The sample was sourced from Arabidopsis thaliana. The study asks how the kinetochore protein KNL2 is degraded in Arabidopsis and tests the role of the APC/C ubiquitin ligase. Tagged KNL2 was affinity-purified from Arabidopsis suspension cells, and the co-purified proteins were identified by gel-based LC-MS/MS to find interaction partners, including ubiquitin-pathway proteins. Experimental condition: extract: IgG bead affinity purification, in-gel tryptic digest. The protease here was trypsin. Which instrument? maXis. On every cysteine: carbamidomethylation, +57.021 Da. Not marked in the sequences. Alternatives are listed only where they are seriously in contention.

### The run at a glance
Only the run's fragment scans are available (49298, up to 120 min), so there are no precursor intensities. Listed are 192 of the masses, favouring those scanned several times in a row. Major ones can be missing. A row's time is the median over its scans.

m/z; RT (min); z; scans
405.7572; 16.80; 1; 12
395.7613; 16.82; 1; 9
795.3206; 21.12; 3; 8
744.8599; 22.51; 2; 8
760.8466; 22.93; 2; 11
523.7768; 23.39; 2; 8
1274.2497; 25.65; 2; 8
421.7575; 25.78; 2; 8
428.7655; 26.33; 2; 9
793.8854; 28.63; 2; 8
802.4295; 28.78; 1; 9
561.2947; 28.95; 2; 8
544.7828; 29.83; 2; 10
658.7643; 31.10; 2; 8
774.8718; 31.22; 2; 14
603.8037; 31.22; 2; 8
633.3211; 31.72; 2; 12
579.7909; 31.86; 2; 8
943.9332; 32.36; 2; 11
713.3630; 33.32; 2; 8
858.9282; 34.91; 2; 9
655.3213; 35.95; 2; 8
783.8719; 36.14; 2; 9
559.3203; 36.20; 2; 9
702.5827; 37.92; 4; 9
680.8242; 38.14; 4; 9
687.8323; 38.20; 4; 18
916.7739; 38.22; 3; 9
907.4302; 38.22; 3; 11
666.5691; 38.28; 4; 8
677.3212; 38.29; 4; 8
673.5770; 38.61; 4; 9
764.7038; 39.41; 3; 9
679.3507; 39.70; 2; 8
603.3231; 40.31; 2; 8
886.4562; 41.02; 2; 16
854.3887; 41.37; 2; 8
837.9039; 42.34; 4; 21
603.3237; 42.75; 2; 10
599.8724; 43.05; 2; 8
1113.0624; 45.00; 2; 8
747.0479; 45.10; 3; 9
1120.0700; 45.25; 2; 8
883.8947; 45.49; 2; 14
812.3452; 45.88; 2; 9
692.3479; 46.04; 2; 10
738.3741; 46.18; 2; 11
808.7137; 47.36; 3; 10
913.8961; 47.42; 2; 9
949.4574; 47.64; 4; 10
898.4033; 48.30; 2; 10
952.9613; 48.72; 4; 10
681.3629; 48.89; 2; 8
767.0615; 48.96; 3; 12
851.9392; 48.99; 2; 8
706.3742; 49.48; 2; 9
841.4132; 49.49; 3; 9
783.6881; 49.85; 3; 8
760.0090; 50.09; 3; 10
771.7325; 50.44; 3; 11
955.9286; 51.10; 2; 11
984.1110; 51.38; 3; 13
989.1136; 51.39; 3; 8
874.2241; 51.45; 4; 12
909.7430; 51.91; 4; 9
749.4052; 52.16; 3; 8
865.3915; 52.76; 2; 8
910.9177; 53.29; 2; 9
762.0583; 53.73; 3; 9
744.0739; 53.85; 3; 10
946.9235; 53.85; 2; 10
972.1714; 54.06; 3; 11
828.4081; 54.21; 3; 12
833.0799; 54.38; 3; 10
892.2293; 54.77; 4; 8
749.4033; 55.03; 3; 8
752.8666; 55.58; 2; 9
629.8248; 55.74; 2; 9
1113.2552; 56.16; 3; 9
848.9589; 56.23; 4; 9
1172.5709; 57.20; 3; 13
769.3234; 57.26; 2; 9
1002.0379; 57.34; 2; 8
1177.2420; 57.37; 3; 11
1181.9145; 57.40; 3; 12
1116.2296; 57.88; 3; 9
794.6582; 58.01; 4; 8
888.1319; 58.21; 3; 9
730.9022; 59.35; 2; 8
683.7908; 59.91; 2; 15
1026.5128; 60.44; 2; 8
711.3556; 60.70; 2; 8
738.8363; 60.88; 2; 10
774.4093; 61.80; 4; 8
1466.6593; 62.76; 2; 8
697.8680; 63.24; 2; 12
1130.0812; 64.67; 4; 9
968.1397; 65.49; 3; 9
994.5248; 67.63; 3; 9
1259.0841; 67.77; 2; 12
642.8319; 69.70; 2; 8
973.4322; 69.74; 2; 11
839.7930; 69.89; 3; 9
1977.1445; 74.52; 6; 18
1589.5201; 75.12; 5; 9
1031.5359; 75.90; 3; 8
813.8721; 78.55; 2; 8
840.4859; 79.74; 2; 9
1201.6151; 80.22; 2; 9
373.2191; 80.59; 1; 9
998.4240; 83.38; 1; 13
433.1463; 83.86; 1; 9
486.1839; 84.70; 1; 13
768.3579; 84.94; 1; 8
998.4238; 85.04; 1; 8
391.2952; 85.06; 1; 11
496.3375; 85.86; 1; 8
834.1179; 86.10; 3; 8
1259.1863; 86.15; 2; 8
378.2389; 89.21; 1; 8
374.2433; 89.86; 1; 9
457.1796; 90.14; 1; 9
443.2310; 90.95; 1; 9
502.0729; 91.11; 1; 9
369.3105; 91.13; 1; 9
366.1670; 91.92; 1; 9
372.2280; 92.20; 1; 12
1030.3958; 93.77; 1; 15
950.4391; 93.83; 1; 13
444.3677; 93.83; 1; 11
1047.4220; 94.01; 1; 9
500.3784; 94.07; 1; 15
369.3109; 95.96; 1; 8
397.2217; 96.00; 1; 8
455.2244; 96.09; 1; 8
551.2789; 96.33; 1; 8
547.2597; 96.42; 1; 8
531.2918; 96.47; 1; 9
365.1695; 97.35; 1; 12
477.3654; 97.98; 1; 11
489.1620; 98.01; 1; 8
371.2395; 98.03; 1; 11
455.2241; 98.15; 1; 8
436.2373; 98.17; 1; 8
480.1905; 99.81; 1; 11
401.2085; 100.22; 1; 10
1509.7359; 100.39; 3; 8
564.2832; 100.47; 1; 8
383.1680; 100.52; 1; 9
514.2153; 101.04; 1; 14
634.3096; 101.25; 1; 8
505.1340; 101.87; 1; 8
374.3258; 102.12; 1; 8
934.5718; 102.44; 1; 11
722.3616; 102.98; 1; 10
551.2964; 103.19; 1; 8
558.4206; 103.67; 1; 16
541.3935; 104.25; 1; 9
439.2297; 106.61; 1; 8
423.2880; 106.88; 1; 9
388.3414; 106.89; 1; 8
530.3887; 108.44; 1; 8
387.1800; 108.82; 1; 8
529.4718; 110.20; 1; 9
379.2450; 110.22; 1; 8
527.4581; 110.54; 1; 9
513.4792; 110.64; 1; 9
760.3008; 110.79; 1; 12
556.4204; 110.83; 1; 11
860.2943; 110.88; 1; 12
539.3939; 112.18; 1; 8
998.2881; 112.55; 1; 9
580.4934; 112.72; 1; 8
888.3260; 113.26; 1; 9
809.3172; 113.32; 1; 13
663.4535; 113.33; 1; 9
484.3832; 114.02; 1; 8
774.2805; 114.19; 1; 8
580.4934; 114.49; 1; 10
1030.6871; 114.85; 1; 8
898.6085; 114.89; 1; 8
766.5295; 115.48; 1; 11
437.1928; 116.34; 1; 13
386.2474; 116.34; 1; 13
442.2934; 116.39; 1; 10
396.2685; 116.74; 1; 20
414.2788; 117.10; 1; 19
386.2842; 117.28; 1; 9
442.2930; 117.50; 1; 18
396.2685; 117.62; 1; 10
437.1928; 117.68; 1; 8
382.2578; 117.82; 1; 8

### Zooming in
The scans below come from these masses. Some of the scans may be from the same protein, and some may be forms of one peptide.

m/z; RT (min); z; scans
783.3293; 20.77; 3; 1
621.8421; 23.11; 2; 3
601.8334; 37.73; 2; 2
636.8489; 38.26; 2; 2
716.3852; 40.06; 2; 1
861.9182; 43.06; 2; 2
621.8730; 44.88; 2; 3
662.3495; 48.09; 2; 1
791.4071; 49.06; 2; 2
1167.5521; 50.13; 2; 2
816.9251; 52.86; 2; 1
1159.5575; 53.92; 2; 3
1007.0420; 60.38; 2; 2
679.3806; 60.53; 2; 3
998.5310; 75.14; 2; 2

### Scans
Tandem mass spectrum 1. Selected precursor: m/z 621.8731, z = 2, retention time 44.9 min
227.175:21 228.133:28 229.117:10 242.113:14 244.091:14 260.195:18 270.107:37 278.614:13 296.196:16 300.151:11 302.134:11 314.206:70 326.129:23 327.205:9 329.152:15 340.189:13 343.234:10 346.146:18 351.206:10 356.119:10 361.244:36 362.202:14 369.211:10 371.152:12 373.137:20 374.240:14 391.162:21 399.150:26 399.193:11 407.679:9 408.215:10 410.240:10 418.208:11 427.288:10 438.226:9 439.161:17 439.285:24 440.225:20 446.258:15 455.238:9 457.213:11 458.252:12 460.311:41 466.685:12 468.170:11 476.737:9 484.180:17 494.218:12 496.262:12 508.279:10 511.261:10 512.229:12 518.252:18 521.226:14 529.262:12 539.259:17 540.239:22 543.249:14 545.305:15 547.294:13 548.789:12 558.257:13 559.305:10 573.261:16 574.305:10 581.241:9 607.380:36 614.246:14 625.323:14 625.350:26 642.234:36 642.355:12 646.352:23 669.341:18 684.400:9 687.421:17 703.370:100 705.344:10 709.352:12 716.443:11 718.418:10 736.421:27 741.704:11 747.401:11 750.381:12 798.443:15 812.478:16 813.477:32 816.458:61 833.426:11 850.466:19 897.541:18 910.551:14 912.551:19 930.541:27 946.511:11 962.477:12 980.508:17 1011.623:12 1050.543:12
First choice: SLLLLGTGNNLK (very high)
Protein: Protein HASTY 1 (HST1, Q0WP44)
Explained peaks: 703.37 y7+ | 314.21 b3+ | 816.46 y8+ | 646.35 y6+ | 260.20 y2+ | 296.20 b3-H2O+ | 545.31 y5+ | 798.44 y8-H2O+ | 374.24 y3+ | 427.29 b4+

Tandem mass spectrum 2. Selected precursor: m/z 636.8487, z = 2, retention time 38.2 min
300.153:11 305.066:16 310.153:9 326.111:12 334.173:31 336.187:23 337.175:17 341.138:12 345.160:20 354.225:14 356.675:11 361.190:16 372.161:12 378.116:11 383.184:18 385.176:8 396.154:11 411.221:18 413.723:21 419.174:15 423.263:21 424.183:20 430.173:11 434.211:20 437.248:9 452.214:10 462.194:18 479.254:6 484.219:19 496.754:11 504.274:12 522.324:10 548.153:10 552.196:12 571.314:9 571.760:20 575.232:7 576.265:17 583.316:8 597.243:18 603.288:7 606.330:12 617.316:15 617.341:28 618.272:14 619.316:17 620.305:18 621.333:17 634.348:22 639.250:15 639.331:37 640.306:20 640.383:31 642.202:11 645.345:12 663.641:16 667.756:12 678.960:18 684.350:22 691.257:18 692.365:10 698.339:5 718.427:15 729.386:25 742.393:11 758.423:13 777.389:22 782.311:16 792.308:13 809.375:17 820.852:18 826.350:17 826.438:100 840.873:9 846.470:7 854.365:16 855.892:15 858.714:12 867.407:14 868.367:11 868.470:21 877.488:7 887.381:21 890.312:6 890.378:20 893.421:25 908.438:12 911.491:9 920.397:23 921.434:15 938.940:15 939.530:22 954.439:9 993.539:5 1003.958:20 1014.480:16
First choice: GLYLPPQSEIR (high)
Protein: Nucleolar protein (At1g63810, Q0WVM5)
Explained peaks: 826.44 y7+ | 334.17 b3+ | 729.39 y6+ | 939.53 y8+ | 413.72 y7++ | 504.27 y4+

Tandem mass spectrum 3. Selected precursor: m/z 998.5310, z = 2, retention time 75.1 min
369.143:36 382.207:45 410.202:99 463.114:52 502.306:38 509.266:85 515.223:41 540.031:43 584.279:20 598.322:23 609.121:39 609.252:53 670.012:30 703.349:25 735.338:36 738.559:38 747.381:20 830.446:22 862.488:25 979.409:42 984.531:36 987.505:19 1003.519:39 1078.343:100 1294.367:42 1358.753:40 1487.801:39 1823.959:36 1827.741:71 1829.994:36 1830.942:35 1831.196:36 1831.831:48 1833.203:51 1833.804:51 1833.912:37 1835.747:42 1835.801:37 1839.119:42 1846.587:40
First choice: [Gln->pyro-Glu]-QANLVESPAQLLLETASTK (low)
Protein: Protein HIRA (HIRA, Q9LXN4), if the peptide is right
Explained peaks: 410.20 b4+ | 509.27 b5+ | 382.21 a4+ | 1358.75 y13+ | 1487.80 y14+ | 862.49 y8+

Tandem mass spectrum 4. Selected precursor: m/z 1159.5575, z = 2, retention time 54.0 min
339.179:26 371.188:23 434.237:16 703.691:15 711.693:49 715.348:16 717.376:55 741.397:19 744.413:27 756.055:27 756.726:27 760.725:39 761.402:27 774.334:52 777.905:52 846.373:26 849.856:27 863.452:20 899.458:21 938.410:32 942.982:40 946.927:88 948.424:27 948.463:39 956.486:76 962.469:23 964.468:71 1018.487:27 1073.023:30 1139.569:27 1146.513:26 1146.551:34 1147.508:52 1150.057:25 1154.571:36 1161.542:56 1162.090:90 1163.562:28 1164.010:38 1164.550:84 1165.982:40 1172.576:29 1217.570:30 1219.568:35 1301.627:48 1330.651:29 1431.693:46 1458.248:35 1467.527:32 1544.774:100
First choice: SSMEPEIITIAEPEVEESATR (high)
Protein: DENN domain and WD repeat-containing protein SCD1 (SCD1, Q8RXA7)
Explained peaks: 1544.77 y14+ | 774.33 b7+ | 1301.63 b12+ | 1431.69 y13+ | 1154.57 b11-H2O+ | 1217.57 y11+ | 1172.58 b11+ | 1330.65 y12+ | 1146.51 y10+ | 434.24 y4+

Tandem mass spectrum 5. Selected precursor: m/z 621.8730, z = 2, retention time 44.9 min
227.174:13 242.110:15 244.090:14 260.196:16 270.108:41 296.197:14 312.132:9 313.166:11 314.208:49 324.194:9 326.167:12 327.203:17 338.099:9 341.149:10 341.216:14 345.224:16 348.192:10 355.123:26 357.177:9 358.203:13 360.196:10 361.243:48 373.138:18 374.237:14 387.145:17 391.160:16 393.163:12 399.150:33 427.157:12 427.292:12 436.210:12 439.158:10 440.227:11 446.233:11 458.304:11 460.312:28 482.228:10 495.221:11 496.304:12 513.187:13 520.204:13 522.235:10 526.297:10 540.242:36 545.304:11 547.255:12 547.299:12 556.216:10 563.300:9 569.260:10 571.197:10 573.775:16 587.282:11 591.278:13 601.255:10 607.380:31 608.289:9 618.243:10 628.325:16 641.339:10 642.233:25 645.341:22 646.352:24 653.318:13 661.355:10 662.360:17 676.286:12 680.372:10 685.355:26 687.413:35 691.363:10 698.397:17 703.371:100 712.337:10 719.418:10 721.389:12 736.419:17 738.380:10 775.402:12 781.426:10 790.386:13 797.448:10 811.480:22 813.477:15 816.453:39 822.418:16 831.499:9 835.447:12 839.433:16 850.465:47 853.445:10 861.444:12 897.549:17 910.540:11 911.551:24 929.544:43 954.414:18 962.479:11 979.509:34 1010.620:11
Same precursor as scan 1 and at about the same time. Shared peaks include scan 1's b3+, b4+, y2+, y3+, y5+, y6+, y7+ and y8+.
First choice: SLLLLGTGNNLK (very high)
Protein: Protein HASTY 1 (HST1, Q0WP44)
Explained peaks: 703.37 y7+ | 314.21 b3+ | 929.54 y9+ | 816.45 y8+ | 685.36 y7-H2O+ | 646.35 y6+ | 260.20 y2+ | 374.24 y3+ | 296.20 b3-H2O+ | 427.29 b4+ | 545.30 y5+

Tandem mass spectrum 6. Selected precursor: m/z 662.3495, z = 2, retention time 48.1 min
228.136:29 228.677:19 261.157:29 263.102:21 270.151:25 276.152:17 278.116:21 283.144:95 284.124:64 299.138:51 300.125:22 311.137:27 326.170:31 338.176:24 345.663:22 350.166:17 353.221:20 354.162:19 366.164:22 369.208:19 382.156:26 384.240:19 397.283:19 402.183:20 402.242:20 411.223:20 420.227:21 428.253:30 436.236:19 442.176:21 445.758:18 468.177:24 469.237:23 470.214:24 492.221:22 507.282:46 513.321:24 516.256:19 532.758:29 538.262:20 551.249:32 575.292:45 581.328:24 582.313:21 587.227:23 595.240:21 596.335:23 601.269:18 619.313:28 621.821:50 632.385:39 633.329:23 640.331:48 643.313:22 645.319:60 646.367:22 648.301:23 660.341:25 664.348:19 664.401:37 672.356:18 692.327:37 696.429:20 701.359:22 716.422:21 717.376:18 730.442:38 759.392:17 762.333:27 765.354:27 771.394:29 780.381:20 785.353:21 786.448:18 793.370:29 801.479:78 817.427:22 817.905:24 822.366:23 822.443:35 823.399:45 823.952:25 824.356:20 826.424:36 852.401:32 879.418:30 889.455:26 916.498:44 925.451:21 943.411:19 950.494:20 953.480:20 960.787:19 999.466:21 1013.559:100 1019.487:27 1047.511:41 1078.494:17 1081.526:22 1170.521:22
First choice: YFPDAVGSLINK (high)
Protein: Protein HASTY 1 (HST1, Q0WP44)
Explained peaks: 1013.56 y10+ | 283.14 a2+ | 801.48 y8+ | 507.28 y10++ | 916.50 y9+ | 730.44 y7+ | 261.16 y2+ | 311.14 b2+

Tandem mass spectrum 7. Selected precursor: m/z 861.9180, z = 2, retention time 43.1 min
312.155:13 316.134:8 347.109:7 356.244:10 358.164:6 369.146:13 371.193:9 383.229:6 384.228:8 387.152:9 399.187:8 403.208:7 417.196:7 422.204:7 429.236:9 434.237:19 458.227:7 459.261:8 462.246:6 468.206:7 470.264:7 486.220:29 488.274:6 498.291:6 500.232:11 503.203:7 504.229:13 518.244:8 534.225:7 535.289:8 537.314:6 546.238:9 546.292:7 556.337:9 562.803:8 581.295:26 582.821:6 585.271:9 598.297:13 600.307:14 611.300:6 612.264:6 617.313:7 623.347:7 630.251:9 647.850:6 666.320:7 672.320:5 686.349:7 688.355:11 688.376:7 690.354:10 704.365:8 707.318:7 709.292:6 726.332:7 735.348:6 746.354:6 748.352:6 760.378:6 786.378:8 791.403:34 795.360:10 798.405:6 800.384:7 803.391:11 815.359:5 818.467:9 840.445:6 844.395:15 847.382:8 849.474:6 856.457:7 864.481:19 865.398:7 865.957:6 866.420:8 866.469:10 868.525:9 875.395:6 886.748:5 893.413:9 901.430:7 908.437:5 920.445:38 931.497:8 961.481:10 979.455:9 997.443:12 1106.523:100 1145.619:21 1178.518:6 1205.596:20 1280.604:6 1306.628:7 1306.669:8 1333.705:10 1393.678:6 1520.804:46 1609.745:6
First choice: ISESTVWETQQWTK (very high)
Protein: Nucleolar protein (At1g63810, Q0WVM5)
Explained peaks: 1106.52 y8+ | 920.45 y7+ | 791.40 y6+ | 1205.60 y9+ | 434.24 y3+ | 312.16 b3-H2O+ | 500.23 b5-H2O+ | 803.39 b7+ | 690.35 y5+ | 399.19 b4-H2O+ | 518.24 b5+ | 617.31 b6+ | 1306.63 y10+ | 417.20 b4+ | 1393.68 y11+ | 1609.75 y13+

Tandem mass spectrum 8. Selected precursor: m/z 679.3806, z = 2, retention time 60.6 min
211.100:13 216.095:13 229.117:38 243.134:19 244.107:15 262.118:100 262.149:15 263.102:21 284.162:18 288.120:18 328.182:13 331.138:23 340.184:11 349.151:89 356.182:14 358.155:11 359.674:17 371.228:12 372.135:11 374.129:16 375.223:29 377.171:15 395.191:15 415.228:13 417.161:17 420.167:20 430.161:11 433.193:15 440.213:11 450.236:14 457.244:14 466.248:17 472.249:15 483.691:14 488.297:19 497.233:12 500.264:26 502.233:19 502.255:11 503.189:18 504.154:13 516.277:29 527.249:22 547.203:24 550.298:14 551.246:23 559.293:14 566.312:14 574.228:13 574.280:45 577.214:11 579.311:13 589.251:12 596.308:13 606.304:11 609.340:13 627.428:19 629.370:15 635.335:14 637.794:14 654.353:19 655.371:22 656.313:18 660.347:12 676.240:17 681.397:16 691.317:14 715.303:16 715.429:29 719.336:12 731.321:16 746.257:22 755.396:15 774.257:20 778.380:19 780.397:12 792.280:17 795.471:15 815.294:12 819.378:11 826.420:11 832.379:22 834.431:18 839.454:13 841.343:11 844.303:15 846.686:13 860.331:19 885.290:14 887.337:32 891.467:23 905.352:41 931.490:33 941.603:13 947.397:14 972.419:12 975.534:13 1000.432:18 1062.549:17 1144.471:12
First choice: SAEELLNIIIDK (high)
Protein: Paired amphipathic helix protein Sin3-like 2 (SNL2, Q9LFQ3)
Explained peaks: 715.43 y6+ | 375.22 y3+ | 288.12 b3+ | 417.16 b4+ | 941.60 y8+

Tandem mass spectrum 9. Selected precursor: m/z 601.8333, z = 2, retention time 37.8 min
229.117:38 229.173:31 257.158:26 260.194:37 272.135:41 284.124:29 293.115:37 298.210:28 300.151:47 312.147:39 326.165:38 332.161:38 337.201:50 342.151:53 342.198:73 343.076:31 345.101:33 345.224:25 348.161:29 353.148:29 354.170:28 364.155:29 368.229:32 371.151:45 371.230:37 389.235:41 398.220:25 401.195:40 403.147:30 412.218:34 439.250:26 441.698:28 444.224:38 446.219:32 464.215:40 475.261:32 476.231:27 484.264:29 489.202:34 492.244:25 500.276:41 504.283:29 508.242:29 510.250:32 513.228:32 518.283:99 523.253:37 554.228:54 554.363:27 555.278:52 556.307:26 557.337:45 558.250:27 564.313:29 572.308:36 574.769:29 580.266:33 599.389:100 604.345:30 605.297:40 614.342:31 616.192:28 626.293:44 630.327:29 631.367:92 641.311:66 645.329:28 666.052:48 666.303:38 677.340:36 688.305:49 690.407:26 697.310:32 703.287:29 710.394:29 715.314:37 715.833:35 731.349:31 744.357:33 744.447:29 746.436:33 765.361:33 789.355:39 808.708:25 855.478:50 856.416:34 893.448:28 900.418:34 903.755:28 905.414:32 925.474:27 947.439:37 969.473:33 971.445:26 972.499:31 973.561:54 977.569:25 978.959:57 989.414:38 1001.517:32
First choice: QTTQLLEELK (very high)
Protein: DENN domain and WD repeat-containing protein SCD1 (SCD1, Q8RXA7)
Explained peaks: 518.28 y4+ | 631.37 y5+ | 973.56 y8+ | 555.28 b5-NH3+ | 855.48 y7-NH3+ | 389.24 y3+ | 500.28 y4-H2O+ | 371.23 y3-H2O+ | 260.19 y2+ | 572.31 b5+ | 614.34 y5-NH3+ | 744.45 y6+ | 925.47 b8-H2O+

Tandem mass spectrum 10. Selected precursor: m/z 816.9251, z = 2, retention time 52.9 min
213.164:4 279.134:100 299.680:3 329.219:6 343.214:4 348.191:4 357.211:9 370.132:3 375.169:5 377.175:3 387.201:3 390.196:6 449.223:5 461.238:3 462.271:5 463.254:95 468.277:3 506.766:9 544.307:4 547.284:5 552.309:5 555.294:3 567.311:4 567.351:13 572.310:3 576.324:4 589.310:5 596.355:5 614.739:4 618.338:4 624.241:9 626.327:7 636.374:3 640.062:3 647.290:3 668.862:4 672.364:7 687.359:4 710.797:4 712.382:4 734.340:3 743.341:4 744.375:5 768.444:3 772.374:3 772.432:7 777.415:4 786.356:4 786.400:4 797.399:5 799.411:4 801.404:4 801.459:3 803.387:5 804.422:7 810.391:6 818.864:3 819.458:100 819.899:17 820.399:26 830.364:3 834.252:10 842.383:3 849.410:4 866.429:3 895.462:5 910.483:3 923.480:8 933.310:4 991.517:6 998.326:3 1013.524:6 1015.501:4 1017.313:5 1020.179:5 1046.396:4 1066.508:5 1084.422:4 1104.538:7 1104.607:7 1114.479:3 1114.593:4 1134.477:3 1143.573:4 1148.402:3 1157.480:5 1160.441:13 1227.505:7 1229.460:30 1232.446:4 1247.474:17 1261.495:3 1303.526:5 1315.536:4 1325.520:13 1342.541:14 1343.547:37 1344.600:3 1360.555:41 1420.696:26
First choice: IVSGSDDLSVIVWDK (low)
Protein: DENN domain and WD repeat-containing protein SCD1 (SCD1, Q8RXA7), if the peptide is right
Explained peaks: 1420.70 y13+ | 357.21 b4+ | 329.22 a4+ | 547.28 y4+ | 213.16 b2+

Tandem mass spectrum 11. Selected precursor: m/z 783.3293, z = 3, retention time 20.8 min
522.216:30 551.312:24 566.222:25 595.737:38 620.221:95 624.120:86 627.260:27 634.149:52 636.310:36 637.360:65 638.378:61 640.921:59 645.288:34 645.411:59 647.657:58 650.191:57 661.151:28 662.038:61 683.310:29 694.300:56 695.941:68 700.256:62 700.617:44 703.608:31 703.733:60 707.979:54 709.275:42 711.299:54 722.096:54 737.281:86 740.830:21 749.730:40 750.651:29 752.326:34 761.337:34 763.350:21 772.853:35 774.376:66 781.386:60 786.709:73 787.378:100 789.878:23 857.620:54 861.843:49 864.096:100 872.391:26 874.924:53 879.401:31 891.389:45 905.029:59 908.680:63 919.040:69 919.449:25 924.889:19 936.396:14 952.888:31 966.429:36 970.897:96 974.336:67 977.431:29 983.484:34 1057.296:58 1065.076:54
First choice: AATYPSGGGSSTGGDDSSSQVDSEK selected as M+1 (low)
Protein: Protein HASTY 1 (HST1, Q0WP44), if the peptide is right
Explained peaks: 970.90 y21++ | 774.38 y7-H2O+ | 966.43 y9+ | 879.40 y8+ | 627.26 y12++ | 936.40 b11+

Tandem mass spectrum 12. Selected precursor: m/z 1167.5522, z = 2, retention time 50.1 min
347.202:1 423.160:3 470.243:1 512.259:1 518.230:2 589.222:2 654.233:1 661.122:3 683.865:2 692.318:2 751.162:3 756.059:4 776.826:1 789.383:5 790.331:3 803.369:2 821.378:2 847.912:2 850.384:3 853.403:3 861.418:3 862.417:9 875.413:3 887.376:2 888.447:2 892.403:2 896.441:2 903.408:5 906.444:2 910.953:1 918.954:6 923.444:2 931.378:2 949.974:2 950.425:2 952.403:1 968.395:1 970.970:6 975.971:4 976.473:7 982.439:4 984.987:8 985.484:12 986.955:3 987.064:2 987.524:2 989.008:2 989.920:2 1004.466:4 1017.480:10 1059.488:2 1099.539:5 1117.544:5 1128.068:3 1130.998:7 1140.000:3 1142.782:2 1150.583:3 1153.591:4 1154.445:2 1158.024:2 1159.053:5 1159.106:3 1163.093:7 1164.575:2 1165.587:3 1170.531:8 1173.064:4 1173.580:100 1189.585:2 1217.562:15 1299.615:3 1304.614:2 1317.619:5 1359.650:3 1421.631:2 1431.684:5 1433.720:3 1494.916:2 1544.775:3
Compared with scan 4, this peptide measures about 15.99 Da heavier. Recurring here: that scan's y11+, y13+ and y14+. Shifted by that mass: scan 4's b7+ to 790.33, b12+ to 1317.62.
First choice: SSM[Oxidation]EPEIITIAEPEVEESATR (high)
Protein: DENN domain and WD repeat-containing protein SCD1 (SCD1, Q8RXA7)
Explained peaks: 1217.56 y11+ | 1017.48 y9+ | 1317.62 b12+ | 903.41 b8+ | 1117.54 b10+ | 1099.54 b10-H2O+ | 1431.68 y13+ | 1004.47 b9+ | 875.41 a8+ | 1544.78 y14+ | 790.33 b7+ | 1299.62 b12-H2O+ | 692.32 y6+ | 347.20 y3+

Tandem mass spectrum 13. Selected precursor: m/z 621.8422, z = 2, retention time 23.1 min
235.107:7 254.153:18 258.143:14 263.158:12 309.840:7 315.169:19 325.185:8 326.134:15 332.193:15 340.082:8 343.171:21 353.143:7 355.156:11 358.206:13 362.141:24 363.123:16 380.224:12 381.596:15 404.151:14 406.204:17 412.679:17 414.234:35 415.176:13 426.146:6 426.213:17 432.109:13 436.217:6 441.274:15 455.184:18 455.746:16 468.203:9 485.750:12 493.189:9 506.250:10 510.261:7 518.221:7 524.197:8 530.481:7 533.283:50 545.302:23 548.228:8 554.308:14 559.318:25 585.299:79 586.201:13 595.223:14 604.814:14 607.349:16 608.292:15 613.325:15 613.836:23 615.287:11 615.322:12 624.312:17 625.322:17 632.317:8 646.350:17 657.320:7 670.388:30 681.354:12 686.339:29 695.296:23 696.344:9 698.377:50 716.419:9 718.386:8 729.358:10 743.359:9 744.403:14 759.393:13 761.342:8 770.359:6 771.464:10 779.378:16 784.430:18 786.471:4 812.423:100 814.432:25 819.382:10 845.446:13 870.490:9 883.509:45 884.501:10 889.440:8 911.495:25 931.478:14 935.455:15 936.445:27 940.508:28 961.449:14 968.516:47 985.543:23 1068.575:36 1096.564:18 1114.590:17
First choice: RADELINVGQK (very high)
Protein: Eukaryotic translation initiation factor 3 subunit A (TIF3A1, Q9LD55)
Explained peaks: 812.42 b7+ | 585.30 b5+ | 698.38 b6+ | 968.52 b9+ | 1068.58 y10-H2O+ | 414.23 y4-NH3+ | 670.39 a6+ | 911.50 b8+ | 545.30 y5+ | 343.17 b3+ | 315.17 y3-NH3+ | 455.18 b4-NH3+ | 1096.56 b10+ | 784.43 a7+ | 332.19 y3+ | 613.33 precursor-NH3++ | 258.14 y2-NH3+ | 681.35 b6-NH3+ | 771.46 y7+

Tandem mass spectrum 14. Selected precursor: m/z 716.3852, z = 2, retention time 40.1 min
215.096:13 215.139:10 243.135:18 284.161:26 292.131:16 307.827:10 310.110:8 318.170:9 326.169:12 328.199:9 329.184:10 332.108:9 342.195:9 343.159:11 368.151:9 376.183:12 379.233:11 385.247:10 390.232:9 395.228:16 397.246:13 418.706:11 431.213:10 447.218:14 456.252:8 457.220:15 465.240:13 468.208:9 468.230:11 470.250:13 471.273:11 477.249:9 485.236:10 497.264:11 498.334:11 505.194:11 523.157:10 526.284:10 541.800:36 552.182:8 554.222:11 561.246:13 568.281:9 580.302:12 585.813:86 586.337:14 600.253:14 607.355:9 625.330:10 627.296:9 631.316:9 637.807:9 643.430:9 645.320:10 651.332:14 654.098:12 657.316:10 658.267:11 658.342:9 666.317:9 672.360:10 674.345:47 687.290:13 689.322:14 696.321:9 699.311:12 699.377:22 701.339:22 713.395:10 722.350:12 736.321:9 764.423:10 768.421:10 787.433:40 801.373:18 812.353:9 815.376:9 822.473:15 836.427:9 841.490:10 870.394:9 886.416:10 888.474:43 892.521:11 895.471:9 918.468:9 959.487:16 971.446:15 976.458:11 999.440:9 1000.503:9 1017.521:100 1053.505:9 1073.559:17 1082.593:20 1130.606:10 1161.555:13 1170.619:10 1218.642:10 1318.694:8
First choice: LTSLETINLADNK (very high)
Protein: Receptor-like kinase TMK3 (TMK3, Q9SIT1)
Explained peaks: 1017.52 y9+ | 674.35 y6+ | 888.47 y8+ | 787.43 y7+ | 284.16 b3-H2O+ | 651.33 y12-NH3++ | 447.22 y4+ | 397.25 b4-H2O+ | 376.18 y3+ | 329.18 internal-TIN | 526.28 b5-H2O+ | 215.14 b2+ | 657.32 y6-NH3+ | 1130.61 y10+ | 431.21 internal-TSLE | 1000.50 y9-NH3+ | 1318.69 y12+

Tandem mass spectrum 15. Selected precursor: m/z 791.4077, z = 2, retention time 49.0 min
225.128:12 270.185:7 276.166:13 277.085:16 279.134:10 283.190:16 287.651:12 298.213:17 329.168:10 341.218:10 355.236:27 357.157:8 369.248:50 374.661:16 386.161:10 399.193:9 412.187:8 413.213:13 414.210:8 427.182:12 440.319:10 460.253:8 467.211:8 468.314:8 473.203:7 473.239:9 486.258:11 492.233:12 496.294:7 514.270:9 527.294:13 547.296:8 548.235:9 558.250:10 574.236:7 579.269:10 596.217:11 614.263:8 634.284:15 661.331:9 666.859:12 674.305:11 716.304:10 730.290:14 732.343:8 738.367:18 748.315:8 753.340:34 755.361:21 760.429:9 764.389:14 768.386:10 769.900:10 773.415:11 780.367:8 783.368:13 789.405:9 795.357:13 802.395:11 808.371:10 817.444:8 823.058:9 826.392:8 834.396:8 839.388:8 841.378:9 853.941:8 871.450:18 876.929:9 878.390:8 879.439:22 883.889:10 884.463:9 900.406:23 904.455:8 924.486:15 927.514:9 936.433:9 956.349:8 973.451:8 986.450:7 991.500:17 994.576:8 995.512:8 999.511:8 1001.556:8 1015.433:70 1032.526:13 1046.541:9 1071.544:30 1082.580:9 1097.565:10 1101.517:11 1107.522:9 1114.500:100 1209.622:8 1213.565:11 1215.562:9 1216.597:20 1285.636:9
First choice: AILAVVDFSSTSDTR (very high)
Protein: Protein HASTY 1 (HST1, Q0WP44)
Explained peaks: 1114.50 y10+ | 1015.43 y9+ | 369.25 b4+ | 753.34 y7+ | 900.41 y8+ | 298.21 b3+ | 634.28 y12-NH3++ | 276.17 y2+ | 1213.57 y11+ | 440.32 a5+ | 579.27 y5+ | 468.31 b5+

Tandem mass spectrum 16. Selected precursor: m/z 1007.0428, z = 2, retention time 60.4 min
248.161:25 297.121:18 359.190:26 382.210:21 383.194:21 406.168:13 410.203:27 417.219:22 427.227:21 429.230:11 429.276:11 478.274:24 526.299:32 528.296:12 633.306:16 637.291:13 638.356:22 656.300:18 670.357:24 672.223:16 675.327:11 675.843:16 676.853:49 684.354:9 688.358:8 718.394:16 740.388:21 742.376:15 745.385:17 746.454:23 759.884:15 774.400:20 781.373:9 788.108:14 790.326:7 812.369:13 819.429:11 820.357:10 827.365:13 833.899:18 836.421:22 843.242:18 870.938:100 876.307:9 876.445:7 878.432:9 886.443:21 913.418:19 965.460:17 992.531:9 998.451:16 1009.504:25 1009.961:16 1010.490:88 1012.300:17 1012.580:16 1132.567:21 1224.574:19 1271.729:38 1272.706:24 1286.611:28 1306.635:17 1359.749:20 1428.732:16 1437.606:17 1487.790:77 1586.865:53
First choice: QANLVESPAQLLLETASTK (low)
Protein: Protein HIRA (HIRA, Q9LXN4), if the peptide is right
Explained peaks: 1487.79 y14+ | 1586.87 y15+ | 1271.73 y12+ | 526.30 b5+ | 410.20 b4-NH3+ | 248.16 y2+ | 427.23 b4+ | 1359.75 b13-H2O+ | 297.12 b3-NH3+ | 742.38 b7+

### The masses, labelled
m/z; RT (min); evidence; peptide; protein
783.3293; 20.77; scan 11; AATYPSGGGSSTGGDDSSSQVDSEK selected as M+1 (uncertain); HST1, if the peptide is right
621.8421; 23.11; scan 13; RADELINVGQK; TIF3A1
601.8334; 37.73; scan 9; QTTQLLEELK; SCD1
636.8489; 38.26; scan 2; GLYLPPQSEIR; Nucleolar protein (Q0WVM5)
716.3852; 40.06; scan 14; LTSLETINLADNK; TMK3
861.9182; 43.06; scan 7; ISESTVWETQQWTK; Nucleolar protein (Q0WVM5)
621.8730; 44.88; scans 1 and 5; SLLLLGTGNNLK; HST1
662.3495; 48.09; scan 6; YFPDAVGSLINK; HST1
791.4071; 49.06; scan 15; AILAVVDFSSTSDTR; HST1
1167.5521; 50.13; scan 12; SSM[Oxidation]EPEIITIAEPEVEESATR; SCD1
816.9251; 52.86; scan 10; IVSGSDDLSVIVWDK (uncertain); SCD1, if the peptide is right
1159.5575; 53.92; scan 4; SSMEPEIITIAEPEVEESATR; SCD1
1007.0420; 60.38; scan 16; QANLVESPAQLLLETASTK (uncertain); HIRA, if the peptide is right
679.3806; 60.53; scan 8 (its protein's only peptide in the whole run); SAEELLNIIIDK; SNL2 (rests on one peptide)
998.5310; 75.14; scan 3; [Gln->pyro-Glu]-QANLVESPAQLLLETASTK (uncertain); HIRA, if the peptide is right

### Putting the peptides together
- Scans 1, 5, 6 and 15: 3 peptides of Protein HASTY 1 (HST1, Q0WP44). These scans cover residues 14-28, 581-592 and 1151-1162 of its 1202 residues. Scan 11 may belong here too.
- Scans 2 and 7: 2 peptides of Nucleolar protein (At1g63810, Q0WVM5). These scans cover residues 304-314 and 507-520 of its 1053 residues.
- Scans 4, 9 and 12: 2 peptides of DENN domain and WD repeat-containing protein SCD1 (SCD1, Q8RXA7). These scans cover residues 461-481 and 927-936 of its 1187 residues. Scan 10 may belong here too.